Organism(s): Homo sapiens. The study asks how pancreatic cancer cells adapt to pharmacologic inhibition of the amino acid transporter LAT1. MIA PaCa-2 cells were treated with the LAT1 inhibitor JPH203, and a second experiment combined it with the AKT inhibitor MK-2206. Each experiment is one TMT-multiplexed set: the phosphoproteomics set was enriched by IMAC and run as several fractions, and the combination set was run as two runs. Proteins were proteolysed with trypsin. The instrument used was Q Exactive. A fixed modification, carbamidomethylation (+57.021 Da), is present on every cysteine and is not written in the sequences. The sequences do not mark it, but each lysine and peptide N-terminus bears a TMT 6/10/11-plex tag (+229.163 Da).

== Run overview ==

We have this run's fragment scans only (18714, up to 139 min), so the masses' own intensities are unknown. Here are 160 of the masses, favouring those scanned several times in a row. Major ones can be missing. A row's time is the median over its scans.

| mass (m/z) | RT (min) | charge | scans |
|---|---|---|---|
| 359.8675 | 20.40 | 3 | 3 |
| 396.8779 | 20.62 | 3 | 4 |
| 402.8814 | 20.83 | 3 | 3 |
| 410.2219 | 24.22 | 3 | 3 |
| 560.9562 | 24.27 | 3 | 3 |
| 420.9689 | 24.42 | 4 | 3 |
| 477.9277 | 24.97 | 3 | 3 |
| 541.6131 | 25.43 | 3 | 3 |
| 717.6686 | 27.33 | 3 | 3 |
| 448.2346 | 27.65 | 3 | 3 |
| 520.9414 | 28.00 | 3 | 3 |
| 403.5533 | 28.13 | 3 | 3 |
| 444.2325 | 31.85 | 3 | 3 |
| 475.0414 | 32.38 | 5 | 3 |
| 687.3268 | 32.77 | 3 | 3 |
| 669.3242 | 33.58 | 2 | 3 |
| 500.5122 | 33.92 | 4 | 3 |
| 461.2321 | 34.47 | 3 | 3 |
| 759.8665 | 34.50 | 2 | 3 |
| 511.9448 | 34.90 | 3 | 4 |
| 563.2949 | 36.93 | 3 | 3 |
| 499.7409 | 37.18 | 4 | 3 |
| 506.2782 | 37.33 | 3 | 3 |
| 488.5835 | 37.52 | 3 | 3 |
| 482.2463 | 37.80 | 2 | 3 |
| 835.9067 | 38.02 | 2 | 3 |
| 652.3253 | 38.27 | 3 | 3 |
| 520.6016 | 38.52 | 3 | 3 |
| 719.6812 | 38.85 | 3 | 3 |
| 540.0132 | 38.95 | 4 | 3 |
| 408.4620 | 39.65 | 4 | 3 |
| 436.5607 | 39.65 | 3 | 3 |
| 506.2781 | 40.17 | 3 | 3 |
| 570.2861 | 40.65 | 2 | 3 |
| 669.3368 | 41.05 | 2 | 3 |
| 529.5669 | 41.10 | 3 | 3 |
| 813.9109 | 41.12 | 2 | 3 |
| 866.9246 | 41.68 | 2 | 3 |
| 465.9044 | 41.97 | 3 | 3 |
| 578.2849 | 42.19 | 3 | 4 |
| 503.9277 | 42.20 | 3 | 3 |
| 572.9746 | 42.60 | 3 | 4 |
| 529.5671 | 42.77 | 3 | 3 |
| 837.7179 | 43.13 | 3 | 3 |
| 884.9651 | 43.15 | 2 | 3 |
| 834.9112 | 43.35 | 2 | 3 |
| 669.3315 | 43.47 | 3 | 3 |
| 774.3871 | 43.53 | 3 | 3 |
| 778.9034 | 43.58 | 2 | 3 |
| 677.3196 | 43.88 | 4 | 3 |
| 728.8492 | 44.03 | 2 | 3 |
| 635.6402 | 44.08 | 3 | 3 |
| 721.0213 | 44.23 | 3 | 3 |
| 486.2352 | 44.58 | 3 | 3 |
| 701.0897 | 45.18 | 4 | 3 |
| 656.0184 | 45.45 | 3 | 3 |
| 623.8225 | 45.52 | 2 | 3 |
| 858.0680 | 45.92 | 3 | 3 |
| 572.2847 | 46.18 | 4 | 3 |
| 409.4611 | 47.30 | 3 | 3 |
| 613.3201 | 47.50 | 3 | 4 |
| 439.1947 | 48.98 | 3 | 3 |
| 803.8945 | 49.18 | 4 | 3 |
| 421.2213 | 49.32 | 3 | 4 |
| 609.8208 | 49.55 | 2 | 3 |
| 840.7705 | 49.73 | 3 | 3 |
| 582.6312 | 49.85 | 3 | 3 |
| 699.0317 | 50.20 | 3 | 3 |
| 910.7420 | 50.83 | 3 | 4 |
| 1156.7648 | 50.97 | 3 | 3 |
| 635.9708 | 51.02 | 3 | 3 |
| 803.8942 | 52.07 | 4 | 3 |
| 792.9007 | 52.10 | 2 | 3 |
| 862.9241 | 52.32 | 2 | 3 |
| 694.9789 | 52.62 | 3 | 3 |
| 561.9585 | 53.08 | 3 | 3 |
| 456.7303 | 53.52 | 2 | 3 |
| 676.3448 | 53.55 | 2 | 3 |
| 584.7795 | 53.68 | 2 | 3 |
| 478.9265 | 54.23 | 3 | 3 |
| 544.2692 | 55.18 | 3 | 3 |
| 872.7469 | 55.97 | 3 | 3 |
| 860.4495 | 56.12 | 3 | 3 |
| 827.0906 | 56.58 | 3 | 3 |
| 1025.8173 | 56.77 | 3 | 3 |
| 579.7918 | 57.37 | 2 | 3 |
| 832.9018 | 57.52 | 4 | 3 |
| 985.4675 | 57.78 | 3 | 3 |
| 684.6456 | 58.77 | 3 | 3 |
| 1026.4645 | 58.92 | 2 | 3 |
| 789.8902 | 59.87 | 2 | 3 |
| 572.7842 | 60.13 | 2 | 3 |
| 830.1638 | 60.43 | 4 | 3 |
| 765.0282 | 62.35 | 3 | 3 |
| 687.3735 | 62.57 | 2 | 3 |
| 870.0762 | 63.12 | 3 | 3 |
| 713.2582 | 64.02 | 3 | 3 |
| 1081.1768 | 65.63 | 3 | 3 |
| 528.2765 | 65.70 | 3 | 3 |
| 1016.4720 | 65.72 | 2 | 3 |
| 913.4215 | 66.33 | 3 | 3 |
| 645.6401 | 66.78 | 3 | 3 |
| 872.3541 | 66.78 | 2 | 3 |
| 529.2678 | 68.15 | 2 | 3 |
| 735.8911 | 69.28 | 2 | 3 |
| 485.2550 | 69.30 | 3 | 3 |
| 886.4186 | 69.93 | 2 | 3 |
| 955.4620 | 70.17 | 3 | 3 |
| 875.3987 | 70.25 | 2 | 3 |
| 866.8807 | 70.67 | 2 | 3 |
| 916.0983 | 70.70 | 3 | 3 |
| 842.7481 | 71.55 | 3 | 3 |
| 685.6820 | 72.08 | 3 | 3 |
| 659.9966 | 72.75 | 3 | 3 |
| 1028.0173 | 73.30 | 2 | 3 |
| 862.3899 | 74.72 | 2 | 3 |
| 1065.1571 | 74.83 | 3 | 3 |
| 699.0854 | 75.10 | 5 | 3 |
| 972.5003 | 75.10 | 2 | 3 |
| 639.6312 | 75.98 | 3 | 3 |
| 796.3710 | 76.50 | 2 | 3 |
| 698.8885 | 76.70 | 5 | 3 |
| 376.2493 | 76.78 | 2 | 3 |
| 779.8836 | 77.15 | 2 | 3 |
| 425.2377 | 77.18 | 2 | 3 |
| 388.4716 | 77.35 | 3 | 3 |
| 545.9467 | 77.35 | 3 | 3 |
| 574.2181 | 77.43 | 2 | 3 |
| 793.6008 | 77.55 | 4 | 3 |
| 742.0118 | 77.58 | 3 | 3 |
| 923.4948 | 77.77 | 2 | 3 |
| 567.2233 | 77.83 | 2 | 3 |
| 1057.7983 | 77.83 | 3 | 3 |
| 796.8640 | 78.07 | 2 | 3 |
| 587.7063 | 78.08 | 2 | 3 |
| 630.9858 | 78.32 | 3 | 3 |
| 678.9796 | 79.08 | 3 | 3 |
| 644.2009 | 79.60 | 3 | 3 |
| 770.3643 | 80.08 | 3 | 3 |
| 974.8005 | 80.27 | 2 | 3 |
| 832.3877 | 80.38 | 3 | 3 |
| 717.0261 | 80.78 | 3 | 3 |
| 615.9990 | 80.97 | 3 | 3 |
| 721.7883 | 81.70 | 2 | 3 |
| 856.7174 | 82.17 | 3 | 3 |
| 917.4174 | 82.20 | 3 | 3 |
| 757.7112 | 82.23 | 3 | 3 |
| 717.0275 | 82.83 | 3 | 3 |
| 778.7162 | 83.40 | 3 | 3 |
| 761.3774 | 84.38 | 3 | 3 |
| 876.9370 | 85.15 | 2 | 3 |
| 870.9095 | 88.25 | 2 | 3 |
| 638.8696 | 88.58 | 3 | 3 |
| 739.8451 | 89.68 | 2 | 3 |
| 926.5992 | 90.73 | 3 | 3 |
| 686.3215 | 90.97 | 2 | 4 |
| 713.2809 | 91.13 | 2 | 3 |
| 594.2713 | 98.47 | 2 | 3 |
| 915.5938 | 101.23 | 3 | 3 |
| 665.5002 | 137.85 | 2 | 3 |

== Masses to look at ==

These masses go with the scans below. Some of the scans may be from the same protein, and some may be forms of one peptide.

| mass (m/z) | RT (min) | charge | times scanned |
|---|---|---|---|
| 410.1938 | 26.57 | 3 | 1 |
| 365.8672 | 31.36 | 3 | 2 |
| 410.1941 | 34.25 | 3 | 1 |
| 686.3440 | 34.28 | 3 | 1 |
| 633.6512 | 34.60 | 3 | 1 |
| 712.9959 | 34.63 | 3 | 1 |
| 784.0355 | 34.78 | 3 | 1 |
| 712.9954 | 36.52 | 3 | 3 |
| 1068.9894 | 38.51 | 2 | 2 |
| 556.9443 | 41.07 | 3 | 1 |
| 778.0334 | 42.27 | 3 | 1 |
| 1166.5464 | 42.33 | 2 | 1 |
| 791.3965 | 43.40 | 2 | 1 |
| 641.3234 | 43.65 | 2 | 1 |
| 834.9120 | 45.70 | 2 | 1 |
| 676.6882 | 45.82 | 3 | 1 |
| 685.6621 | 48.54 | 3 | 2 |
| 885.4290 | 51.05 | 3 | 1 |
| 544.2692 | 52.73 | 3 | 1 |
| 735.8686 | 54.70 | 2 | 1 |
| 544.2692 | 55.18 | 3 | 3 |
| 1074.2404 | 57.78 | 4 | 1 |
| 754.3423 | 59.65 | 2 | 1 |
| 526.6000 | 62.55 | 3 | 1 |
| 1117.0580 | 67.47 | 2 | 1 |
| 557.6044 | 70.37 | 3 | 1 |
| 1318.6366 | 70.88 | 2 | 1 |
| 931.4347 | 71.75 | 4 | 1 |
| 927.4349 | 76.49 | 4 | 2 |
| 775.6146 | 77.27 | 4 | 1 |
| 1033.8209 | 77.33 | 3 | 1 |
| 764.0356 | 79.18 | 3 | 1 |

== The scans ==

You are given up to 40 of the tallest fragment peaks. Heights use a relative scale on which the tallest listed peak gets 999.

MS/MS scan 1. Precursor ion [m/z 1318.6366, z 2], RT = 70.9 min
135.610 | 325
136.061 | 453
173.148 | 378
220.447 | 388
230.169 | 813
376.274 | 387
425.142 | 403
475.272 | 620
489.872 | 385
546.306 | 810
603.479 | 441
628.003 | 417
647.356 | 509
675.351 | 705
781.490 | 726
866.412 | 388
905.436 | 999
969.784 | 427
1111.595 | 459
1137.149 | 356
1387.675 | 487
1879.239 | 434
Leading candidate: SGTAETEPVEQDS[+79.9663]SQPSLPLVR
Match confidence: doubtful, 35%
Competing matches: SGTAETEPVEQDSS[+79.9663]QPSLPLVR, doubtful, 25%
These differ only in where the modification sits.
Source protein: TP53-binding protein 1 (TP53BP1, Q12888), if the peptide is right
Assigned peaks for the first candidate:
mz,ion
781.490,y7
866.412,y15(2+)
475.272,b3 +SGT
546.306,b4 +A
675.351,b5 +E
905.436,b7 +TE
647.356,a5
230.169,tag ion

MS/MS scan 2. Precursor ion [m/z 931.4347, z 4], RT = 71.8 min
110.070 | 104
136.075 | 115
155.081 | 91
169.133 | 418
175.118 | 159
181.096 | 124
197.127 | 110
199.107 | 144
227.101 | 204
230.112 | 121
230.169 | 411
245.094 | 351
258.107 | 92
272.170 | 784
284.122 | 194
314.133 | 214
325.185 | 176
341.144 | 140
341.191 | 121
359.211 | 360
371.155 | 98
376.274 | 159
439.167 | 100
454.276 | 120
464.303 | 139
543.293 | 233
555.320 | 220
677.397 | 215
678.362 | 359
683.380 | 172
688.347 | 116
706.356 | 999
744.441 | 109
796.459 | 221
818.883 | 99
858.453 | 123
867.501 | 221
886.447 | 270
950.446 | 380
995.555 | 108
Leading candidate: EPSYPM[+15.9949]PVQETQAPESPGENSEQALQTLS[+79.9663]PR
Match confidence: fairly confident, 90%
Source protein: Mitochondrial antiviral-signaling protein (MAVS, Q7Z434)
Assigned peaks:
mz,ion
175.118,y1 +R
272.170,y2 +P
439.167,y3 +S[+79.9663]
359.211,b1 +E
543.293,b3 +PS
706.356,b4 +Y
950.446,b6 +PM[+15.9949]
341.191,y3-H3PO4
454.276,y4-H3PO4
555.320,y5-H3PO4
683.380,y6-H3PO4
796.459,y7-H3PO4
867.501,y8-H3PO4
995.555,y9-H3PO4
688.347,b4-H2O
886.447,b6-CH4SO
678.362,a4
155.081,internal PG
169.133,internal PV-CO
197.127,internal PV
199.107,internal PE-CO
227.101,internal PE
230.112,internal TQ
245.094,internal PM[+15.9949]
258.107,internal QE
284.122,internal PGE
314.133,internal PES
325.185,internal PVQ
371.155,internal ESPG
136.075,imm. Y
230.169,tag ion

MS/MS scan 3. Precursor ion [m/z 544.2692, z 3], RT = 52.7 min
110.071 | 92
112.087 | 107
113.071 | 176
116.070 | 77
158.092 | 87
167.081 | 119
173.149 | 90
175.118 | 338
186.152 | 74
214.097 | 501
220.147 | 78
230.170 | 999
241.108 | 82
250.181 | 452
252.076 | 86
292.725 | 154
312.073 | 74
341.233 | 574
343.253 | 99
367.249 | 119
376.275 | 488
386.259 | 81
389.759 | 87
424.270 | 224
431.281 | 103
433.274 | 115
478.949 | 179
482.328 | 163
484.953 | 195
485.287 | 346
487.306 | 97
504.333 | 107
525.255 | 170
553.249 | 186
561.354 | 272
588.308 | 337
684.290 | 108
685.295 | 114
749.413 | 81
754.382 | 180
Leading candidate: LRLS[+79.9663]PS[+79.9663]PTSQR
Match confidence: fairly confident, 90%
Competing matches: LRLS[+79.9663]PSPT[+79.9663]SQR, doubtful, 5%
These differ only in where the modification sits.
Source protein: Prelamin-A/C (LMNA, P02545)
Assigned peaks for the first candidate:
mz,ion
175.118,y1 +R
588.308,y5
343.253,b1 +L
250.181,b2(2+) +R
158.092,y1-NH3
754.382,y7-H3PO4
482.328,b2-NH3
341.233,b4-H3PO4(2+)
389.759,b5-H3PO4(2+)
112.087,imm. R-NH3
230.170,tag ion

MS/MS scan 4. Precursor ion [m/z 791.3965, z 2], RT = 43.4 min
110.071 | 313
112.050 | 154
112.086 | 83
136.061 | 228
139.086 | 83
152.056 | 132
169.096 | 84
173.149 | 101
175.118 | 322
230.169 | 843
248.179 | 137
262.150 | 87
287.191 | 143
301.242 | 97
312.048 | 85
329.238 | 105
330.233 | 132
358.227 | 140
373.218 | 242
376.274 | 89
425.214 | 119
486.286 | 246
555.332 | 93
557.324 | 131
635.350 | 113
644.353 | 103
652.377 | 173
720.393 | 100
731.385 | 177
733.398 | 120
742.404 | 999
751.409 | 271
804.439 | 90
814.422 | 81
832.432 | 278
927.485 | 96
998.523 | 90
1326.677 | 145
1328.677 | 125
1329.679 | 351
Leading candidate: GAQASSTPLS[+79.9663]PTR
Match confidence: confident, 98%
Source protein: Prelamin-A/C (LMNA, P02545)
Assigned peaks:
mz,ion
175.118,y1 +R
373.218,y3 +PT
287.191,b1 +G
358.227,b2 +A
486.286,b3 +Q
557.324,b4 +A
644.353,b5 +S
731.385,b6 +S
832.432,b7 +T
652.377,y6-H3PO4
927.485,y9-H3PO4
998.523,y10-H3PO4
814.422,b7-H2O
330.233,a2
804.439,a7
742.404,parent-H3PO4(2+)
112.086,imm. R-NH3
230.169,tag ion

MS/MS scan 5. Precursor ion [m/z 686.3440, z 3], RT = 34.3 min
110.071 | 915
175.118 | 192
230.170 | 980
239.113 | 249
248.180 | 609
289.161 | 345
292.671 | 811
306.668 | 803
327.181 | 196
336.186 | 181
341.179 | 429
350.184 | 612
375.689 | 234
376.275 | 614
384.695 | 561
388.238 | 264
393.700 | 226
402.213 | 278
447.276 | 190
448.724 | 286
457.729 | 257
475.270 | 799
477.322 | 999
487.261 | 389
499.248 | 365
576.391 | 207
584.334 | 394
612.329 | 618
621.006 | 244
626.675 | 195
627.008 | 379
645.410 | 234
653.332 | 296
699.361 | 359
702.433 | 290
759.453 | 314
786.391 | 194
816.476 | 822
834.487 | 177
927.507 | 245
Leading candidate: ASSHSSQTQGGGS[+79.9663]VTK
Match confidence: leaning, 70%
Competing matches: ASSHSSQT[+79.9663]QGGGSVTK, doubtful, 20%
These differ only in where the modification sits.
Source protein: Prelamin-A/C (LMNA, P02545)
Assigned peaks for the first candidate:
mz,ion
376.275,y1 +K
477.322,y2 +T
576.391,y3 +V
388.238,b2 +AS
475.270,b3 +S
612.329,b4 +H
306.668,b4(2+)
699.361,b5 +S
350.184,b5(2+)
786.391,b6 +S
393.700,b6(2+)
457.729,b7(2+) +Q
645.410,y4-H3PO4
702.433,y5-H3PO4
759.453,y6-H3PO4
816.476,y7-H3PO4
341.179,b5-H2O(2+)
384.695,b6-H2O(2+)
448.724,b7-H2O(2+)
499.248,b8-H2O(2+)
447.276,a3
584.334,a4
110.071,imm. H
230.170,tag ion

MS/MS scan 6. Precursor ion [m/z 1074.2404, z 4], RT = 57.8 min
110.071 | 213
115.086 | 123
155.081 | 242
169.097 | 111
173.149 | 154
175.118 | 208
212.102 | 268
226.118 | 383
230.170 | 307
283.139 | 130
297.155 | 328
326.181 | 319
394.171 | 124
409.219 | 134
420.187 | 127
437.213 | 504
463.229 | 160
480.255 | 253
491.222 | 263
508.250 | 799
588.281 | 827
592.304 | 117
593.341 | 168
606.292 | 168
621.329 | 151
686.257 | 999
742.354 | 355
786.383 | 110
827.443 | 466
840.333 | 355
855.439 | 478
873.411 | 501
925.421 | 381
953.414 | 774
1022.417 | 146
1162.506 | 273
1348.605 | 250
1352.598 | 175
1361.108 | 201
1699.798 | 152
Leading candidate: no reliable match

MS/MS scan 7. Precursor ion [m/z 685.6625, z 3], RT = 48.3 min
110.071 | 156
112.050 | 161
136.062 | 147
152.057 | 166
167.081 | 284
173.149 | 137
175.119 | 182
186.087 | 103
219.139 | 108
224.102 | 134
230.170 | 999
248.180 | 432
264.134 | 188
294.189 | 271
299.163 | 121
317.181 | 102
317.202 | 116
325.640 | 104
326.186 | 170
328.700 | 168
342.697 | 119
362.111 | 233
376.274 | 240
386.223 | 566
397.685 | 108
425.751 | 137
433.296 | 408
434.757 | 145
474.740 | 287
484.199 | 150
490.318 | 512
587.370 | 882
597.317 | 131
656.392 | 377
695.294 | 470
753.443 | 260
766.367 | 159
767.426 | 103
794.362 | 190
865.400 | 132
Leading candidate: SS[+79.9663]PNVANQPPS[+79.9663]PGGK
Match confidence: confident, 99%
Source protein: Afadin (AFDN, P55196)
Assigned peaks:
mz,ion
376.274,y1 +K
433.296,y2 +G
490.318,y3 +G
587.370,y4 +P
294.189,y4(2+)
474.740,y7(2+) +PPS[+79.9663]
317.202,b1 +S
484.199,b2 +S[+79.9663]
695.294,b4 +PN
794.362,b5 +V
865.400,b6 +A
656.392,y5-H3PO4
328.700,y5-H3PO4(2+)
753.443,y6-H3PO4
425.751,y7-H3PO4(2+)
386.223,b2-H3PO4
597.317,b4-H3PO4
767.426,b6-H3PO4
766.367,a5
186.087,internal AN
362.111,internal PPS[+79.9663]
230.170,tag ion

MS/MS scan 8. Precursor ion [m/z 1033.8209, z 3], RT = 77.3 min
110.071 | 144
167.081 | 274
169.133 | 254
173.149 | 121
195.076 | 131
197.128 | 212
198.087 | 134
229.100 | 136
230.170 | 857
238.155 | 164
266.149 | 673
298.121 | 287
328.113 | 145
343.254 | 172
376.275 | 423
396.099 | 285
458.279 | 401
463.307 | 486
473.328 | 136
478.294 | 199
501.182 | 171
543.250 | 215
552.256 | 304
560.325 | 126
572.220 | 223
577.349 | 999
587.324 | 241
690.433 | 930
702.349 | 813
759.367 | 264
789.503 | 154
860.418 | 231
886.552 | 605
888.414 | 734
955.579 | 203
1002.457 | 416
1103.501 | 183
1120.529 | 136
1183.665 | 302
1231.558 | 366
Leading candidate: IDEDGENTQIEDTEPMS[+79.9663]PVLNSK
Match confidence: confident, 99%
Source protein: TP53-binding protein 1 (TP53BP1, Q12888)
Assigned peaks:
mz,ion
376.275,y1 +K
463.307,y2 +S
577.349,y3 +N
690.433,y4 +L
789.503,y5 +V
886.552,y6 +P
343.254,b1 +I
458.279,b2 +D
587.324,b3 +E
702.349,b4 +D
759.367,b5 +G
888.414,b6 +E
1002.457,b7 +N
1103.501,b8 +T
1231.558,b9 +Q
560.325,y3-NH3
955.579,y7-H3PO4
478.294,y7-H3PO4(2+)
1183.665,y9-H3PO4
860.418,a6
169.133,internal PV-CO
197.128,internal PV
229.100,internal PM
396.099,internal PMS[+79.9663]
230.170,tag ion

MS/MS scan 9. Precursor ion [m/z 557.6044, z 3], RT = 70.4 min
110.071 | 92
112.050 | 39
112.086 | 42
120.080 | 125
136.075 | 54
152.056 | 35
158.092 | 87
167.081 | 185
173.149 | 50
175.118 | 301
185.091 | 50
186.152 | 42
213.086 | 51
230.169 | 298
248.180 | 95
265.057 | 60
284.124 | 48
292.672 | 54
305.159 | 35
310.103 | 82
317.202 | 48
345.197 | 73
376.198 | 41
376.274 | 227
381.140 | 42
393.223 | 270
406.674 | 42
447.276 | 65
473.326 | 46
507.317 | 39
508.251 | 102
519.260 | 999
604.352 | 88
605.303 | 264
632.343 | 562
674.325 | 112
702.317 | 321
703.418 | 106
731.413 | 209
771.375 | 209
Leading candidate: SSDLVAPS[+79.9663]PDAFR
Match confidence: confident, 99%
Source protein: TP53-binding protein 1 (TP53BP1, Q12888)
Assigned peaks:
mz,ion
175.118,y1 +R
393.223,y3 +AF
508.251,y4 +D
605.303,y5 +P
317.202,b1 +S
519.260,b3 +SD
632.343,b4 +L
731.413,b5 +V
158.092,y1-NH3
305.159,y2-NH3
376.198,y3-NH3
674.325,y6-H3PO4
771.375,y7-H3PO4
604.352,a4
703.418,a5
185.091,internal PD-CO
213.086,internal PD
265.057,internal PS[+79.9663]
284.124,internal PDA
112.086,imm. R-NH3
120.080,imm. F
230.169,tag ion

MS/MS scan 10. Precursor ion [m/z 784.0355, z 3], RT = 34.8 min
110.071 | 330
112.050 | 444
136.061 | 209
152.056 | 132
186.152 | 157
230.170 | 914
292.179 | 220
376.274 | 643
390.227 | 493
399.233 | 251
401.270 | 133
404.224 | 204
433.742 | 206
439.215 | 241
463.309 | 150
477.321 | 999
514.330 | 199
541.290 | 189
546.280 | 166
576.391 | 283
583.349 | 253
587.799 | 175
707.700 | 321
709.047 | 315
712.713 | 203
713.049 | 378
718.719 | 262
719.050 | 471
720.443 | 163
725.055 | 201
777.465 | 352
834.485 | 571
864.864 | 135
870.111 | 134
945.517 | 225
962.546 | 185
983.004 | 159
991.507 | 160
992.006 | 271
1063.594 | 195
Leading candidate: GRAS[+79.9663]SHS[+79.9663]SQTQGGGSVTK
Match confidence: tentative, 55%
Competing matches: GRAS[+79.9663]SHSS[+79.9663]QTQGGGSVTK, doubtful, 30%; GRASS[+79.9663]HS[+79.9663]SQTQGGGSVTK, doubtful, 5%
These differ only in where the modification sits.
Source protein: Prelamin-A/C (LMNA, P02545)
Assigned peaks for the first candidate:
mz,ion
376.274,y1 +K
477.321,y2 +T
576.391,y3 +V
720.443,y5 +GS
777.465,y6 +G
834.485,y7 +G
962.546,y8 +Q
1063.594,y9 +T
514.330,b3 +GRA
945.517,y8-NH3
583.349,b4-H3PO4
292.179,b4-H3PO4(2+)
404.224,b6-H3PO4(2+)
110.071,imm. H
230.170,tag ion

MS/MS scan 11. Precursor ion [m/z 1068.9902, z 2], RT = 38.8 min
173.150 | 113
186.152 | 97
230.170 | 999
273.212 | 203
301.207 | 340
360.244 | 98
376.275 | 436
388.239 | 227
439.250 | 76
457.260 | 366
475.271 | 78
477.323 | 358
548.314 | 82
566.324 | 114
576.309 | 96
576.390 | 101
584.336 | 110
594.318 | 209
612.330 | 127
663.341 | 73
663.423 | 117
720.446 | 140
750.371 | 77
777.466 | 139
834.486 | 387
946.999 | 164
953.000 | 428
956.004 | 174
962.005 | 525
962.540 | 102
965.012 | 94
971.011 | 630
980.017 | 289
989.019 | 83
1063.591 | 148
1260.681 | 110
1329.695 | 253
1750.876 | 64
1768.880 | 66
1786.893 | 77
Leading candidate: ASSHS[+79.9663]S[+79.9663]QTQGGGSVTK
Match confidence: fairly confident, 95%
Source protein: Prelamin-A/C (LMNA, P02545)
Assigned peaks:
mz,ion
376.275,y1 +K
477.323,y2 +T
576.390,y3 +V
663.423,y4 +S
720.446,y5 +G
777.466,y6 +G
834.486,y7 +G
962.540,y8 +Q
1063.591,y9 +T
301.207,b1 +A
388.239,b2 +S
475.271,b3 +S
612.330,b4 +H
1260.681,y11-H3PO4
457.260,b3-H2O
594.318,b4-H2O
273.212,a1
360.244,a2
584.336,a4
230.170,tag ion

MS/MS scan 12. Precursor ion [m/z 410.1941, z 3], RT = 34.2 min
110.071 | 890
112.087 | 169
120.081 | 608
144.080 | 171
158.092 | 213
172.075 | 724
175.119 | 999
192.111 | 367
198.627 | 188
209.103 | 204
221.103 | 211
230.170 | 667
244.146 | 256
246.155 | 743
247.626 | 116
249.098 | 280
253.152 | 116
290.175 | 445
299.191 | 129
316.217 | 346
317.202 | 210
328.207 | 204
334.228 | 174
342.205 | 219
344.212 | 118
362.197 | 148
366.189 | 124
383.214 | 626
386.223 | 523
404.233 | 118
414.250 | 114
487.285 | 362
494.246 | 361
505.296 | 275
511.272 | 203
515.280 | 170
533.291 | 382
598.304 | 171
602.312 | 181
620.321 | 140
Leading candidate: SS[+79.9663]FSQHAR
Match confidence: fairly confident, 85%
Competing matches: S[+79.9663]SFSQHAR, doubtful, 10%
These differ only in where the modification sits.
Source protein: Prelamin-A/C (LMNA, P02545)
Assigned peaks for the first candidate:
mz,ion
175.119,y1 +R
246.155,y2 +A
383.214,y3 +H
192.111,y3(2+)
511.272,y4 +Q
598.304,y5 +S
317.202,b1 +S
158.092,y1-NH3
366.189,y3-NH3
494.246,y4-NH3
247.626,y4-NH3(2+)
386.223,b2-H3PO4
533.291,b3-H3PO4
620.321,b4-H3PO4
209.103,internal HA
110.071,imm. H
112.087,imm. R-NH3
120.081,imm. F
230.170,tag ion

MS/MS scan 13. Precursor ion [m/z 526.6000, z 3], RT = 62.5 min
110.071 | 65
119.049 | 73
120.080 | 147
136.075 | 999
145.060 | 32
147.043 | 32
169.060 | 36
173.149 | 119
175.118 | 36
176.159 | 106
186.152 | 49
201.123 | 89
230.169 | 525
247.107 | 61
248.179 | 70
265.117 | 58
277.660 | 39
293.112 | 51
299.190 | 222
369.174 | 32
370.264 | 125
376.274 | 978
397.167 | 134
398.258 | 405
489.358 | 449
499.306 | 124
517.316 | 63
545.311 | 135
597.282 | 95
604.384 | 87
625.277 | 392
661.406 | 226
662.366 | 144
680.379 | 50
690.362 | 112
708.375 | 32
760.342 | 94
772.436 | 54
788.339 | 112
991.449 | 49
Leading candidate: S[+79.9663]VEYEGDLK
Match confidence: confident, 99%
Source protein: TP53-binding protein 1 (TP53BP1, Q12888)
Assigned peaks:
mz,ion
376.274,y1 +K
489.358,y2 +L
604.384,y3 +D
661.406,y4 +G
397.167,b1 +S[+79.9663]
625.277,b3 +VE
788.339,b4 +Y
772.436,y5-H2O
398.258,b2-H3PO4
690.362,b4-H3PO4
991.449,b7-H3PO4
369.174,a1
597.282,a3
760.342,a4
265.117,internal EY-CO
293.112,internal EY
136.075,imm. Y
230.169,tag ion

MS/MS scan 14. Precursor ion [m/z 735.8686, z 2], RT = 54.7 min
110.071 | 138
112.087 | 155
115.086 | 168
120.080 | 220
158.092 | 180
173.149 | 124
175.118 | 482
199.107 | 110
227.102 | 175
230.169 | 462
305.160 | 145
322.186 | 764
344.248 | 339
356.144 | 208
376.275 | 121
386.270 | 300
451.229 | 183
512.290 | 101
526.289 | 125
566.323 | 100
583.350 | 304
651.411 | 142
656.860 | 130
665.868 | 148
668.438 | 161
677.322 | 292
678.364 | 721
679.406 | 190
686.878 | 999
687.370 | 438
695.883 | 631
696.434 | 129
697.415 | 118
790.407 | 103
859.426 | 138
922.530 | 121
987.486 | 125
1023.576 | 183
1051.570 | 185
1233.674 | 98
Leading candidate: RQS[+79.9663]IPEEFR
Match confidence: confident, 99%
Source protein: Glutamate receptor-interacting protein 2 (GRIP2, Q9C0E4)
Assigned peaks:
mz,ion
175.118,y1 +R
322.186,y2 +F
451.229,y3 +E
677.322,y5 +PE
790.407,y6 +I
386.270,b1 +R
158.092,y1-NH3
305.160,y2-NH3
859.426,y7-H3PO4
987.486,y8-H3PO4
583.350,b3-H3PO4
696.434,b4-H3PO4
922.530,b6-H3PO4
1051.570,b7-H3PO4
526.289,b7-H3PO4(2+)
686.878,parent-H3PO4(2+)
199.107,internal PE-CO
227.102,internal PE
356.144,internal PEE
112.087,imm. R-NH3
120.080,imm. F
230.169,tag ion

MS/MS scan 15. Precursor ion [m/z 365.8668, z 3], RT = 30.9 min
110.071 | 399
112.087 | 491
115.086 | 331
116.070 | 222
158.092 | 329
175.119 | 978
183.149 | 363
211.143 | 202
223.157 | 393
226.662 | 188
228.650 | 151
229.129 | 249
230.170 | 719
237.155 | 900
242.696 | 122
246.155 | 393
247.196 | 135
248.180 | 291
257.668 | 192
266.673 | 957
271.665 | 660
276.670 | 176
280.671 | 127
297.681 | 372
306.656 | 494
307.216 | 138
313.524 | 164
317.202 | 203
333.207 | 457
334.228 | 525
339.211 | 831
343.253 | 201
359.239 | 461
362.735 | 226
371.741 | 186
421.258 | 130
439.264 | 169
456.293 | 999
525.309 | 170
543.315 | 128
Leading candidate: SRS[+79.9663]PLAR
Match confidence: confident, 99%
Source protein: F-box/WD repeat-containing protein 8 (FBXW8, Q8N3Y1)
Assigned peaks:
mz,ion
175.119,y1 +R
246.155,y2 +A
359.239,y3 +L
456.293,y4 +P
228.650,y4(2+)
317.202,b1 +S
237.155,b2(2+) +R
158.092,y1-NH3
229.129,y2-NH3
439.264,y4-NH3
525.309,y5-H3PO4
271.665,b3-H3PO4(2+)
333.207,parent-H3PO4(3+)
183.149,internal PL-CO
211.143,internal PL
112.087,imm. R-NH3
230.170,tag ion

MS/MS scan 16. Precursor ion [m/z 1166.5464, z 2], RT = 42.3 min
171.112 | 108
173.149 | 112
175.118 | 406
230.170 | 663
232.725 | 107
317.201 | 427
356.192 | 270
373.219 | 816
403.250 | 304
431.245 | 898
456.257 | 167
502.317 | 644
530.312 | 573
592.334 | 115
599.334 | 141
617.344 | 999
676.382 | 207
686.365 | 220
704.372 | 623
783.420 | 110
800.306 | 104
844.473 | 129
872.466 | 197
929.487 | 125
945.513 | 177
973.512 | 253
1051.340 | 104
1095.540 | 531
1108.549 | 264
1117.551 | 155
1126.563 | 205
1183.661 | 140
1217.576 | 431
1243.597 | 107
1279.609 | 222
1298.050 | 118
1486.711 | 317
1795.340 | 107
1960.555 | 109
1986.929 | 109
Leading candidate: SNVSSPATPTASSSSSTT[+79.9663]PTR
Match confidence: leaning, 70%
Competing matches: SNVSSPAT[+79.9663]PTASSSSSTTPTR, doubtful, 10%
These differ only in where the modification sits.
Source protein: TP53-binding protein 1 (TP53BP1, Q12888), if the peptide is right
Assigned peaks for the first candidate:
mz,ion
175.118,y1 +R
373.219,y3 +PT
317.201,b1 +S
431.245,b2 +N
530.312,b3 +V
617.344,b4 +S
704.372,b5 +S
872.466,b7 +PA
973.512,b8 +T
356.192,y3-NH3
456.257,y4-H3PO4
599.334,b4-H2O
686.365,b5-H2O
783.420,b6-H2O
1486.711,b14-NH3
403.250,a2
502.317,a3
676.382,a5
844.473,a7
945.513,a8
1117.551,parent-H3PO4(2+)
230.170,tag ion

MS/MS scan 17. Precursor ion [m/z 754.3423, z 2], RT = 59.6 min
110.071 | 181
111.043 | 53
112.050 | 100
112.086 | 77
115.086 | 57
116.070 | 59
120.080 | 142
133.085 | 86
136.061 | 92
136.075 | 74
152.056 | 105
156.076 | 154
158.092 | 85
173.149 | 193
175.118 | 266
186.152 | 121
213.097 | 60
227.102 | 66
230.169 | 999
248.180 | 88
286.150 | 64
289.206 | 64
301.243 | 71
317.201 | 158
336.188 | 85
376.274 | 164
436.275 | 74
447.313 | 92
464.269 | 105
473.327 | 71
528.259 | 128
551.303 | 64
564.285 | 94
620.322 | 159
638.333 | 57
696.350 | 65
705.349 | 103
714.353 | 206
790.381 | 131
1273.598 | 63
Leading candidate: SFSS[+79.9663]PENFQR
Match confidence: confident, 99%
Source protein: RNA-binding protein 7 (RBM7, Q9Y580)
Assigned peaks:
mz,ion
175.118,y1 +R
564.285,y4 +NFQ
790.381,y6 +PE
317.201,b1 +S
464.269,b2 +F
551.303,b3 +S
158.092,y1-NH3
286.150,y2-NH3
620.322,b4-H3PO4
289.206,a1
436.275,a2
705.349,parent-H3PO4(2+)
112.086,imm. R-NH3
120.080,imm. F
230.169,tag ion

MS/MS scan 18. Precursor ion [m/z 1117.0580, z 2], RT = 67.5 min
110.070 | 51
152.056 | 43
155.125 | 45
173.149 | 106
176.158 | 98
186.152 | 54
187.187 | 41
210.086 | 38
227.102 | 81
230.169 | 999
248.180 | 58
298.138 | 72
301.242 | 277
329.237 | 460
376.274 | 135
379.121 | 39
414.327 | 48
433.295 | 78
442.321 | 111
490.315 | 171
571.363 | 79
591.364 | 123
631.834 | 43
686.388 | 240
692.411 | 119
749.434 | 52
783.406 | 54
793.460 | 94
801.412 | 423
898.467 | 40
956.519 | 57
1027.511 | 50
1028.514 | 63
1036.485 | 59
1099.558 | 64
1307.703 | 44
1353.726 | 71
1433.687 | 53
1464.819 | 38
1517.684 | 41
Leading candidate: VIEDDPEAVY[+79.9663]TTTGGK
Match confidence: fairly confident, 95%
Source protein: Ephrin type-A receptor 7 (EPHA7, Q15375)
Assigned peaks:
mz,ion
376.274,y1 +K
433.295,y2 +G
490.315,y3 +G
591.364,y4 +T
692.411,y5 +T
793.460,y6 +T
1036.485,y7 +Y[+79.9663]
329.237,b1 +V
442.321,b2 +I
571.363,b3 +E
686.388,b4 +D
801.412,b5 +D
898.467,b6 +P
1027.511,b7 +E
783.406,b5-H2O
301.242,a1
414.327,a2
227.102,internal PE
298.138,internal PEA
230.169,tag ion
1028.514,b7 13C

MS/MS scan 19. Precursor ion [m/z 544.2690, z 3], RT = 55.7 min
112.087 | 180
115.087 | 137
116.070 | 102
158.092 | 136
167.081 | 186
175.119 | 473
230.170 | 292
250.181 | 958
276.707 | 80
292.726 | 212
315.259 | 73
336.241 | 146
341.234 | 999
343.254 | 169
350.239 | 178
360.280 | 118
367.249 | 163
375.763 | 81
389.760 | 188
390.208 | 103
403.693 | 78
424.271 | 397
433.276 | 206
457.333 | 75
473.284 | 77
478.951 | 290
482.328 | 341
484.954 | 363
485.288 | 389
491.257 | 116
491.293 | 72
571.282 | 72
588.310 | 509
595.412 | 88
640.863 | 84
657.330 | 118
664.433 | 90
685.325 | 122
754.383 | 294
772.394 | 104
Same precursor as scan 3, but 3 min later. The peaks in common include scan 3's b1, b2(2+), y1 and y5.
Leading candidate: LRLS[+79.9663]PS[+79.9663]PTSQR
Match confidence: confident, 99%
Source protein: Prelamin-A/C (LMNA, P02545)
Assigned peaks:
mz,ion
175.119,y1 +R
390.208,y3 +SQ
491.257,y4 +T
588.310,y5 +P
343.254,b1 +L
250.181,b2(2+) +R
158.092,y1-NH3
571.282,y5-NH3
657.330,y6-H3PO4
754.383,y7-H3PO4
482.328,b2-NH3
595.412,b3-NH3
341.234,b4-H3PO4(2+)
389.760,b5-H3PO4(2+)
315.259,a1
112.087,imm. R-NH3
230.170,tag ion

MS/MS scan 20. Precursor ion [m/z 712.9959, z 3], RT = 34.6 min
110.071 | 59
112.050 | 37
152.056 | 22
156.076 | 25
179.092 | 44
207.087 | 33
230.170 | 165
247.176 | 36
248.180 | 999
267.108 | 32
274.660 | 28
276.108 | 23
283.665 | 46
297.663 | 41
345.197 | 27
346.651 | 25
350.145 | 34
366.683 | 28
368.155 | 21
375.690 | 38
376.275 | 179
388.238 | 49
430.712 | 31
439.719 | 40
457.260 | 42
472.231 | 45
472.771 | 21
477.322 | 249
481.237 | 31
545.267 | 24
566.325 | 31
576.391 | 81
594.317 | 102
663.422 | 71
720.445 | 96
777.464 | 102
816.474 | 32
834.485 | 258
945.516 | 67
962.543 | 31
Same neutral mass as scan 11, in a different charge state, but 4 min earlier. A modification may sit on another residue here, which would move the fragments between the two sites. Shared peaks include that scan's y1, y2, y3, y4, y5, y6, y7 and y8.
Leading candidate: ASS[+79.9663]HS[+79.9663]SQTQGGGSVTK
Match confidence: tentative, 55%
Competing matches: ASS[+79.9663]HSS[+79.9663]QTQGGGSVTK, doubtful, 30%; ASS[+79.9663]HSSQT[+79.9663]QGGGSVTK, doubtful, 5%
These differ only in where the modification sits.
Source protein: Prelamin-A/C (LMNA, P02545)
Assigned peaks for the first candidate:
mz,ion
376.275,y1 +K
477.322,y2 +T
576.391,y3 +V
663.422,y4 +S
720.445,y5 +G
777.464,y6 +G
834.485,y7 +G
962.543,y8 +Q
388.238,b2 +AS
346.651,b4(2+) +S[+79.9663]H
816.474,y7-H2O
945.516,y8-NH3
472.771,y8-H2O(2+)
457.260,b3-H3PO4
594.317,b4-H3PO4
297.663,b4-H3PO4(2+)
110.071,imm. H
230.170,tag ion

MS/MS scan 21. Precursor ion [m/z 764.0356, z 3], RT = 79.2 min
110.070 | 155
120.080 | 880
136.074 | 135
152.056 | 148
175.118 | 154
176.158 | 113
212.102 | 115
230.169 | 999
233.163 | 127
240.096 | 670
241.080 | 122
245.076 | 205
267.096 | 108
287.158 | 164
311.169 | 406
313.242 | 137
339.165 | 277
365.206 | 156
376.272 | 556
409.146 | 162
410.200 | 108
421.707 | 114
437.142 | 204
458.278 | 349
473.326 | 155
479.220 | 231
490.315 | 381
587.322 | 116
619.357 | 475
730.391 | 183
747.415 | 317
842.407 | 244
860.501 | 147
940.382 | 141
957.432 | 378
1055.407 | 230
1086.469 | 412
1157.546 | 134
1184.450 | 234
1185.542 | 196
Leading candidate: LDES[+79.9663]GEDEVFLQENK
Match confidence: confident, 99%
Source protein: PH and SEC7 domain-containing protein 3 (PSD3, Q9NYI0)
Assigned peaks:
mz,ion
376.272,y1 +K
490.315,y2 +N
619.357,y3 +E
747.415,y4 +Q
860.501,y5 +L
458.278,b2 +LD
587.322,b3 +E
940.382,b6 +S[+79.9663]GE
1055.407,b7 +D
1184.450,b8 +E
730.391,y4-NH3
365.206,y4-H2O(2+)
842.407,b6-H3PO4
957.432,b7-H3PO4
1086.469,b8-H3PO4
1185.542,b9-H3PO4
245.076,internal DE
120.080,imm. F
230.169,tag ion

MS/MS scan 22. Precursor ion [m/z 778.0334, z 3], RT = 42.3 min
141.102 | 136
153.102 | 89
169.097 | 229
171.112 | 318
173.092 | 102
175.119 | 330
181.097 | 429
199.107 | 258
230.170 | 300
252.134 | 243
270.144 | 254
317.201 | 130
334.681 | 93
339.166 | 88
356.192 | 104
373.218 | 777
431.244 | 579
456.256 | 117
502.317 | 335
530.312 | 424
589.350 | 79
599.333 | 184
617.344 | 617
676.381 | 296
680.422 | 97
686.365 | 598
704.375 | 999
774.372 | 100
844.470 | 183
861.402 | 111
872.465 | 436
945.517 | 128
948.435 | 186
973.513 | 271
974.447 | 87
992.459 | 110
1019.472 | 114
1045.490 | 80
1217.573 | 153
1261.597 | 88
Leading candidate: SNVSSPATPTASSSSSTT[+79.9663]PTR
Match confidence: leaning, 75%
Competing matches: SNVSSPATPTASSSS[+79.9663]STTPTR, doubtful, 5%; SNVSSPATPTASSS[+79.9663]SSTTPTR, doubtful, 5%
These differ only in where the modification sits.
Source protein: TP53-binding protein 1 (TP53BP1, Q12888)
Assigned peaks for the first candidate:
mz,ion
175.119,y1 +R
373.218,y3 +PT
317.201,b1 +S
431.244,b2 +N
530.312,b3 +V
617.344,b4 +S
704.375,b5 +S
872.465,b7 +PA
973.513,b8 +T
356.192,y3-NH3
456.256,y4-H3PO4
992.459,y10-H3PO4
1261.597,y13-H3PO4
599.333,b4-H2O
686.365,b5-H2O
502.317,a3
589.350,a4
676.381,a5
844.470,a7
945.517,a8
141.102,internal PA-CO
169.097,internal PA
171.112,internal TP-CO
173.092,internal AT
181.097,internal TP-H2O
199.107,internal TP
252.134,internal PAT-H2O
270.144,internal PAT
230.170,tag ion

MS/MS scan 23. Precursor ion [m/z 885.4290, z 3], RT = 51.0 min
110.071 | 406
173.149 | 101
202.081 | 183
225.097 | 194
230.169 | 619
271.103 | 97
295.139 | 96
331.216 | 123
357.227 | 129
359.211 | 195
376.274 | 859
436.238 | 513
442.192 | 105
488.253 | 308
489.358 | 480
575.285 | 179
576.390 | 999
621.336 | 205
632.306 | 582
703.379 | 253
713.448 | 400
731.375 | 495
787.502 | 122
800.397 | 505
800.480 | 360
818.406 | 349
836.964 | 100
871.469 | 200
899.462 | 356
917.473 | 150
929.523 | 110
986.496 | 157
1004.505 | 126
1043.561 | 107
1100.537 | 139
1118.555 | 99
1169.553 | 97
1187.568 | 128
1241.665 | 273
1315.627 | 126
Leading candidate: EESGVSVSNS[+79.9663]QPTNESHSIK
Match confidence: confident, 98%
Source protein: Equilibrative nucleoside transporter 1 (SLC29A1, Q99808)
Assigned peaks:
mz,ion
376.274,y1 +K
489.358,y2 +I
576.390,y3 +S
713.448,y4 +H
357.227,y4(2+)
800.480,y5 +S
929.523,y6 +E
1043.561,y7 +N
1241.665,y9 +PT
621.336,y9(2+)
359.211,b1 +E
488.253,b2 +E
575.285,b3 +S
632.306,b4 +G
731.375,b5 +V
818.406,b6 +S
917.473,b7 +V
1004.505,b8 +S
1118.555,b9 +N
800.397,b6-H2O
899.462,b7-H2O
986.496,b8-H2O
1100.537,b9-H2O
1187.568,b10-H3PO4
1315.627,b11-H3PO4
331.216,a1
703.379,a5
202.081,internal SN
225.097,internal SH
442.192,internal PTNE
110.071,imm. H
230.169,tag ion

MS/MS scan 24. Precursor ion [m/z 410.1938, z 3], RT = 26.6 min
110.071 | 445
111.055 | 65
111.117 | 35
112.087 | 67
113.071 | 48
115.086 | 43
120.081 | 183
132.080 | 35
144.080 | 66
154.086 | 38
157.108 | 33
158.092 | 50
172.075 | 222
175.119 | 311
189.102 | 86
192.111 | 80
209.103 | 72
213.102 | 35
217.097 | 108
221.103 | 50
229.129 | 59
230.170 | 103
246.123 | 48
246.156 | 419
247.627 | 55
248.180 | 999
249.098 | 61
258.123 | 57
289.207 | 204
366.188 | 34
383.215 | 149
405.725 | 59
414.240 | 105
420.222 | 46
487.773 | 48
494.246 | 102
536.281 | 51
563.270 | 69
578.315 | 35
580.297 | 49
The same precursor as scan 12, but 8 min earlier. A modification may sit on another residue here, which would move the fragments between the two sites. Shared peaks include scan 12's y1, y2, y3 and y3(2+).
Leading candidate: SSFS[+79.9663]QHAR
Match confidence: tentative, 60%
Competing matches: S[+79.9663]SFSQHAR, doubtful, 20%; SS[+79.9663]FSQHAR, doubtful, 15%
These differ only in where the modification sits.
Source protein: Prelamin-A/C (LMNA, P02545)
Assigned peaks for the first candidate:
mz,ion
175.119,y1 +R
246.156,y2 +A
383.215,y3 +H
192.111,y3(2+)
157.108,y1-H2O
158.092,y1-NH3
229.129,y2-NH3
366.188,y3-NH3
494.246,y4-NH3
247.627,y4-NH3(2+)
580.297,y5-H3PO4
289.207,a1
209.103,internal HA
110.071,imm. H
112.087,imm. R-NH3
120.081,imm. F
230.170,tag ion

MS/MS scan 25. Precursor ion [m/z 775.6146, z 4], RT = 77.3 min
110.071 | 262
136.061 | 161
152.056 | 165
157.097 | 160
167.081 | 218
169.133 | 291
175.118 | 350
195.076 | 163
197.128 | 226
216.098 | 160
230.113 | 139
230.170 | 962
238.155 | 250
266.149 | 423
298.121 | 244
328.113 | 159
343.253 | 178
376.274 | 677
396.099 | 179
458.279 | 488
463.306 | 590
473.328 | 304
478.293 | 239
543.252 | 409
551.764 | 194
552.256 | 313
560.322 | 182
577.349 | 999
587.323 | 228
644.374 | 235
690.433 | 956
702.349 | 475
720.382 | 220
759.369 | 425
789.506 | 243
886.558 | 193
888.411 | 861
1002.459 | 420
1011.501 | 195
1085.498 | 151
Same neutral mass as scan 8, at another charge and at about the same time. Recurring here: scan 8's b6, b7, y1, y2, y3, y4, y5 and y6.
Leading candidate: IDEDGENTQIEDTEPMS[+79.9663]PVLNSK
Match confidence: fairly confident, 95%
Source protein: TP53-binding protein 1 (TP53BP1, Q12888)
Assigned peaks:
mz,ion
376.274,y1 +K
463.306,y2 +S
577.349,y3 +N
690.433,y4 +L
789.506,y5 +V
886.558,y6 +P
343.253,b1 +I
458.279,b2 +D
587.323,b3 +E
702.349,b4 +D
759.369,b5 +G
888.411,b6 +E
1002.459,b7 +N
560.322,y3-NH3
478.293,y7-H3PO4(2+)
1085.498,b8-H2O
169.133,internal PV-CO
197.128,internal PV
216.098,internal NT
230.113,internal TQ
396.099,internal PMS[+79.9663]
230.170,tag ion

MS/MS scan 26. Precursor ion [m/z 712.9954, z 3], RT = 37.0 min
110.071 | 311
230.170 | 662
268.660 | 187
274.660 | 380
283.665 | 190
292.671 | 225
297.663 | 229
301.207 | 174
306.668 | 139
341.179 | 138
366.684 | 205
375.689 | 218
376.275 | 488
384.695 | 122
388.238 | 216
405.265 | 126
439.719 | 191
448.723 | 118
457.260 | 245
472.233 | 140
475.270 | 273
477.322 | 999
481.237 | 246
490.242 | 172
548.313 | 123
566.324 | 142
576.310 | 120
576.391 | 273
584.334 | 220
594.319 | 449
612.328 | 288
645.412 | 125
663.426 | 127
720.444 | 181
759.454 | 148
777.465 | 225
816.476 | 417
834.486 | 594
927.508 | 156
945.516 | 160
The same neutral mass as scan 11, at another charge, but 2 min earlier. A modification may sit on another residue here, which would move the fragments between the two sites. Recurring here: that scan's b4, y1, y2, y3, y4, y5, y6 and y7.
Leading candidate: ASSHS[+79.9663]SQT[+79.9663]QGGGSVTK
Match confidence: leaning, 80%
Competing matches: ASSHSS[+79.9663]QT[+79.9663]QGGGSVTK, doubtful, 15%
These differ only in where the modification sits.
Source protein: Prelamin-A/C (LMNA, P02545)
Assigned peaks for the first candidate:
mz,ion
376.275,y1 +K
477.322,y2 +T
576.391,y3 +V
663.426,y4 +S
720.444,y5 +G
777.465,y6 +G
834.486,y7 +G
301.207,b1 +A
388.238,b2 +S
475.270,b3 +S
612.328,b4 +H
306.668,b4(2+)
645.412,y4-H2O
759.454,y6-H2O
816.476,y7-H2O
945.516,y8-NH3
457.260,b3-H2O
594.319,b4-H2O
297.663,b4-H2O(2+)
341.179,b5-H3PO4(2+)
384.695,b6-H3PO4(2+)
448.723,b7-H3PO4(2+)
584.334,a4
110.071,imm. H
230.170,tag ion

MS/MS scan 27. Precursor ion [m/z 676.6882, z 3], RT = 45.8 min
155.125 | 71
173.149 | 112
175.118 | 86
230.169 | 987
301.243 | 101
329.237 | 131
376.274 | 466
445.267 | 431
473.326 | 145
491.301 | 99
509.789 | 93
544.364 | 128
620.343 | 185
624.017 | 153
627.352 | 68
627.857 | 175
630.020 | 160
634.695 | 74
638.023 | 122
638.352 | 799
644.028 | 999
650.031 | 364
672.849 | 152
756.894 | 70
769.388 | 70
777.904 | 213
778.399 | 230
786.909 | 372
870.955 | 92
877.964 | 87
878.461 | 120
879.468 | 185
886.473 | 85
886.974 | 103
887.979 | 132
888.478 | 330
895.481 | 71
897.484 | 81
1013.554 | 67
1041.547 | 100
Leading candidate: VTRS[+79.9663]QEELREDK
Match confidence: leaning, 75%
Competing matches: VT[+79.9663]RSQEELREDK, doubtful, 25%
These differ only in where the modification sits.
Source protein: Afadin (AFDN, P55196)
Assigned peaks for the first candidate:
mz,ion
376.274,y1 +K
491.301,y2 +D
620.343,y3 +E
445.267,y5(2+) +LR
509.789,y6(2+) +E
329.237,b1 +V
672.849,y9-H3PO4(2+)
1041.547,b7-H3PO4
777.904,b11-H3PO4(2+)
301.243,a1
644.028,parent-H3PO4(3+)
230.169,tag ion
778.399,b11-H3PO4(2+) 13C

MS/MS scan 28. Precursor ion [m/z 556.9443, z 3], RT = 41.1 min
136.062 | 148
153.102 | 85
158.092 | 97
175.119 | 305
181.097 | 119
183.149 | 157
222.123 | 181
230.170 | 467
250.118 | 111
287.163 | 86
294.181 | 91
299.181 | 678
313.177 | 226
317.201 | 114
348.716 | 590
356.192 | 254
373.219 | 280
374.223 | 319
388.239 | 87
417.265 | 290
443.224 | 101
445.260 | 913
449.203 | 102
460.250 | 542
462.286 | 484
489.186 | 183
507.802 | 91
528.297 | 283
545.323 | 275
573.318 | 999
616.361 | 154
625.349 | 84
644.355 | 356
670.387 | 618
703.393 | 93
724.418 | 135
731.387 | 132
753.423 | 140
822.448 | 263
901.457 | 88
Relative to scan 4, the neutral mass is about 87.03 Da heavier. Recurring here: scan 4's y1 and y3. Shifted by that mass: scan 4's b1 to 374.223 (b2 here), b2 to 445.260 (b3 here), b3 to 573.318 (b4 here), b4 to 644.355 (b5 here), b5 to 731.387 (b6 here).
Leading candidate: SGAQASST[+79.9663]PLSPTR
Match confidence: fairly confident, 95%
Competing matches: SGAQASS[+79.9663]TPLSPTR, doubtful, 5%
These differ only in where the modification sits.
Source protein: Prelamin-A/C (LMNA, P02545)
Assigned peaks for the first candidate:
mz,ion
175.119,y1 +R
373.219,y3 +PT
460.250,y4 +S
670.387,y6 +PL
317.201,b1 +S
374.223,b2 +G
445.260,b3 +A
573.318,b4 +Q
644.355,b5 +A
731.387,b6 +S
158.092,y1-NH3
356.192,y3-NH3
443.224,y4-NH3
753.423,y7-H3PO4
901.457,b8-H3PO4
417.265,a3
545.323,a4
616.361,a5
703.393,a6
230.170,tag ion

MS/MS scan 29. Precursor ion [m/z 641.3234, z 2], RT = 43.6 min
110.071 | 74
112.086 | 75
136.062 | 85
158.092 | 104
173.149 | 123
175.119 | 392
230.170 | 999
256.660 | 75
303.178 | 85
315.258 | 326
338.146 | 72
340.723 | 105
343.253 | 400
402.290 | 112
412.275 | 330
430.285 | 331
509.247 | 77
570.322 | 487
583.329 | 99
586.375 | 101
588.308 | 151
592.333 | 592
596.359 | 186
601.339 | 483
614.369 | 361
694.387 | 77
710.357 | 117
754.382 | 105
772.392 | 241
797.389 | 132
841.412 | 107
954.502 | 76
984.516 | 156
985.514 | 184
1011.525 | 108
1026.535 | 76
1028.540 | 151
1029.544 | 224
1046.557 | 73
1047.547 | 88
Relative to scan 19, this peptide measures about 349.15 Da lighter. Recurring here: scan 19's b1, y1 and y5.
Leading candidate: LSPS[+79.9663]PTSQR
Match confidence: tentative, 55%
Competing matches: LS[+79.9663]PSPTSQR, doubtful, 35%
These differ only in where the modification sits.
Source protein: Prelamin-A/C (LMNA, P02545)
Assigned peaks for the first candidate:
mz,ion
175.119,y1 +R
303.178,y2 +Q
588.308,y5 +PTS
343.253,b1 +L
430.285,b2 +S
158.092,y1-NH3
754.382,y7-H3PO4
841.412,y8-H3PO4
412.275,b2-H2O
596.359,b4-H3PO4
315.258,a1
402.290,a2
592.333,parent-H3PO4(2+)
112.086,imm. R-NH3
230.170,tag ion

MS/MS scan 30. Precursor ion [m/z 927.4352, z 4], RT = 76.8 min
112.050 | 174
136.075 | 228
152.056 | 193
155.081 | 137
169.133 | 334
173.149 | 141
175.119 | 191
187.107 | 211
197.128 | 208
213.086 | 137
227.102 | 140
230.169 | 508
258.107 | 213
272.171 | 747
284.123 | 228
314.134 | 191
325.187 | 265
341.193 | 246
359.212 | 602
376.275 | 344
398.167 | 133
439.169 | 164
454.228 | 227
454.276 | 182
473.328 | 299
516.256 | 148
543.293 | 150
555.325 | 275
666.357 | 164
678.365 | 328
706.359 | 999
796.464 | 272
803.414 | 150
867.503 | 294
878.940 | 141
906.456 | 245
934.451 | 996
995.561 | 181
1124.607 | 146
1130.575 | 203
Against scan 2, this peptide measures about 16.00 Da lighter. The peaks in common include scan 2's b1, b3, b4, y1, y2 and y3. Shifted by that mass: that scan's b6 to 934.451.
Leading candidate: EPSYPMPVQETQAPESPGENSEQALQTLS[+79.9663]PR
Match confidence: confident, 99%
Source protein: Mitochondrial antiviral-signaling protein (MAVS, Q7Z434)
Assigned peaks:
mz,ion
175.119,y1 +R
272.171,y2 +P
439.169,y3 +S[+79.9663]
359.212,b1 +E
543.293,b3 +PS
706.359,b4 +Y
803.414,b5 +P
934.451,b6 +M
1130.575,b8 +PV
341.193,y3-H3PO4
454.276,y4-H3PO4
555.325,y5-H3PO4
796.464,y7-H3PO4
867.503,y8-H3PO4
995.561,y9-H3PO4
1124.607,y10-H3PO4
678.365,a4
906.456,a6
155.081,internal PG
169.133,internal PV-CO
197.128,internal PV
227.102,internal PE
258.107,internal QE
284.123,internal PGE
314.134,internal PES
325.187,internal PVQ
398.167,internal PGEN
454.228,internal PVQE
136.075,imm. Y
230.169,tag ion

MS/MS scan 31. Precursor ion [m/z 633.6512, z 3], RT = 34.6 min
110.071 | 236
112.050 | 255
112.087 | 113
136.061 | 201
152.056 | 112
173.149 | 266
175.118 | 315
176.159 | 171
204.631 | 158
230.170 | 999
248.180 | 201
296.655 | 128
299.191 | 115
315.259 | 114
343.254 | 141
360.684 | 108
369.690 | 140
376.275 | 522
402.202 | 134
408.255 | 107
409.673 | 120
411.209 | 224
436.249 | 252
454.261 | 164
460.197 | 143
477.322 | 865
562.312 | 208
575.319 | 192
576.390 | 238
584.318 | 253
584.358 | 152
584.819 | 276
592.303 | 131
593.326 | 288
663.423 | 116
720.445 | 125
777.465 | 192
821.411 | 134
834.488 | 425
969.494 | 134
Leading candidate: SHSS[+79.9663]QTQGGGSVTK
Match confidence: tentative, 45%
Competing matches: SHS[+79.9663]SQTQGGGSVTK, doubtful, 35%; S[+79.9663]HSSQTQGGGSVTK, doubtful, 15%
These differ only in where the modification sits.
Source protein: Prelamin-A/C (LMNA, P02545)
Assigned peaks for the first candidate:
mz,ion
376.275,y1 +K
477.322,y2 +T
576.390,y3 +V
663.423,y4 +S
720.445,y5 +G
777.465,y6 +G
834.488,y7 +G
454.261,b2 +SH
436.249,b2-H2O
369.690,b5-H3PO4(2+)
409.673,b5-H2O(2+)
460.197,b6-H2O(2+)
110.071,imm. H
230.170,tag ion

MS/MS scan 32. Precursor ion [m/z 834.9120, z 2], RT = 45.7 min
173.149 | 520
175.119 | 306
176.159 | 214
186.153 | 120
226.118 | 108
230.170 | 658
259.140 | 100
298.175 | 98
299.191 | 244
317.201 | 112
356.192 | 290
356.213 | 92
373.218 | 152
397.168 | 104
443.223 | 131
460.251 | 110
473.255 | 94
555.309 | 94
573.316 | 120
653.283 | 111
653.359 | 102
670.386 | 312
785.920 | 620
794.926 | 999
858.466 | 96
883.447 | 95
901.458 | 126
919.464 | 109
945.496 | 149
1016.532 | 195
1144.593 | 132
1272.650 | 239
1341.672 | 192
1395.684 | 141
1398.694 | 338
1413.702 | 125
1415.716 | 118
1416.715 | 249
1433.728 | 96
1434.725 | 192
The same neutral mass as scan 28, at another charge, but 5 min later. A modification may sit on another residue here, which would move the fragments between the two sites. The peaks in common include that scan's y1, y3, y4 and y6.
Leading candidate: S[+79.9663]GAQASSTPLSPTR
Match confidence: confident, 99%
Source protein: Prelamin-A/C (LMNA, P02545)
Assigned peaks:
mz,ion
175.119,y1 +R
373.218,y3 +PT
460.251,y4 +S
670.386,y6 +PL
858.466,y8 +ST
945.496,y9 +S
473.255,y9(2+)
1016.532,y10 +A
1144.593,y11 +Q
1272.650,y13 +GA
397.168,b1 +S[+79.9663]
653.283,b4 +GAQ
259.140,y2-NH3
356.192,y3-NH3
443.223,y4-NH3
653.359,y6-NH3
356.213,b2-H3PO4
555.309,b4-H3PO4
901.458,b8-H3PO4
785.920,parent-H3PO4(2+)
298.175,internal PLS
230.170,tag ion

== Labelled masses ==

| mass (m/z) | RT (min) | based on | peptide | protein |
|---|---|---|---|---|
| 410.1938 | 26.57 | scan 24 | SSFS[+79.9663]QHAR (site uncertain) | LMNA |
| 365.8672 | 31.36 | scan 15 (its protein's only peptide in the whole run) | SRS[+79.9663]PLAR | FBXW8 (rests on one peptide) |
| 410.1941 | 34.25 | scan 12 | SS[+79.9663]FSQHAR (site uncertain) | LMNA |
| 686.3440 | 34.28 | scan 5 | ASSHSSQTQGGGS[+79.9663]VTK (site uncertain) | LMNA |
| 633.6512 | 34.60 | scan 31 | SHSS[+79.9663]QTQGGGSVTK (site uncertain) | LMNA |
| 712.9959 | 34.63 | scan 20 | ASS[+79.9663]HS[+79.9663]SQTQGGGSVTK (site uncertain) | LMNA |
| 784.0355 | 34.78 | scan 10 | GRAS[+79.9663]SHS[+79.9663]SQTQGGGSVTK (site uncertain) | LMNA |
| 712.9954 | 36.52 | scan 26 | ASSHS[+79.9663]SQT[+79.9663]QGGGSVTK (site uncertain) | LMNA |
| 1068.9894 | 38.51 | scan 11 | ASSHS[+79.9663]S[+79.9663]QTQGGGSVTK | LMNA |
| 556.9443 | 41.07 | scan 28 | SGAQASST[+79.9663]PLSPTR (site uncertain) | LMNA |
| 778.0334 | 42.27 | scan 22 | SNVSSPATPTASSSSSTT[+79.9663]PTR (site uncertain) | TP53BP1 |
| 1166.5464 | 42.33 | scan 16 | SNVSSPATPTASSSSSTT[+79.9663]PTR (uncertain) | TP53BP1, if the peptide is right |
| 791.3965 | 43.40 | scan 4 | GAQASSTPLS[+79.9663]PTR | LMNA |
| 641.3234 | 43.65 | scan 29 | LSPS[+79.9663]PTSQR (site uncertain) | LMNA |
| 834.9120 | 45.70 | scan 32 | S[+79.9663]GAQASSTPLSPTR | LMNA |
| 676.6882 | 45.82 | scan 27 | VTRS[+79.9663]QEELREDK (site uncertain) | AFDN |
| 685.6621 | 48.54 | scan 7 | SS[+79.9663]PNVANQPPS[+79.9663]PGGK | AFDN |
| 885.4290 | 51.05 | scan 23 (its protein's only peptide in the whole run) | EESGVSVSNS[+79.9663]QPTNESHSIK | SLC29A1 (rests on one peptide) |
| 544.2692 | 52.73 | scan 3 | LRLS[+79.9663]PS[+79.9663]PTSQR (site uncertain) | LMNA |
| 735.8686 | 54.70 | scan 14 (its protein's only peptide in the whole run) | RQS[+79.9663]IPEEFR | GRIP2 (rests on one peptide) |
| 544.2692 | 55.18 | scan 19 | LRLS[+79.9663]PS[+79.9663]PTSQR | LMNA |
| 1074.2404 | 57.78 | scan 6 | unknown | - |
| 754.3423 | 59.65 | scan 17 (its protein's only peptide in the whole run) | SFSS[+79.9663]PENFQR | RBM7 (rests on one peptide) |
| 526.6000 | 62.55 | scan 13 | S[+79.9663]VEYEGDLK | TP53BP1 |
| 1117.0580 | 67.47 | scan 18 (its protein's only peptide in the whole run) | VIEDDPEAVY[+79.9663]TTTGGK | EPHA7 (rests on one peptide) |
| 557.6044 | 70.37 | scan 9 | SSDLVAPS[+79.9663]PDAFR | TP53BP1 |
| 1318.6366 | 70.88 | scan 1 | SGTAETEPVEQDS[+79.9663]SQPSLPLVR (only a guess) | TP53BP1, if the peptide is right |
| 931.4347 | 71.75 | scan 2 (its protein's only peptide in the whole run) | EPSYPM[+15.9949]PVQETQAPESPGENSEQALQTLS[+79.9663]PR | MAVS (rests on one peptide) |
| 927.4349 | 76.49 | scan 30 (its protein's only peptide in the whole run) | EPSYPMPVQETQAPESPGENSEQALQTLS[+79.9663]PR | MAVS (rests on one peptide) |
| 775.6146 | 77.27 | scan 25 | IDEDGENTQIEDTEPMS[+79.9663]PVLNSK | TP53BP1 |
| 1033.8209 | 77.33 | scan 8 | IDEDGENTQIEDTEPMS[+79.9663]PVLNSK | TP53BP1 |
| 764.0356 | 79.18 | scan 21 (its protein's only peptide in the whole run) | LDES[+79.9663]GEDEVFLQENK | PSD3 (rests on one peptide) |

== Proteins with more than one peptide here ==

- Scans 3, 4, 5, 10, 11, 12, 19, 20, 24, 26, 28, 29, 31 and 32: 8 peptides of Prelamin-A/C (LMNA, P02545). These scans cover residues 12-25, 387-397, 400-417 and 428-435 of its 664 residues.
- Scans 7 and 27: 2 peptides of Afadin (AFDN, P55196). These scans cover residues 1172-1186 and 1272-1283 of its 1824 residues.
- Scans 8, 9, 13, 22 and 25: 4 peptides of TP53-binding protein 1 (TP53BP1, Q12888). These scans cover residues 359-371, 536-558, 809-817 and 1631-1651 of its 1972 residues. Scans 1 and 16 may belong here too.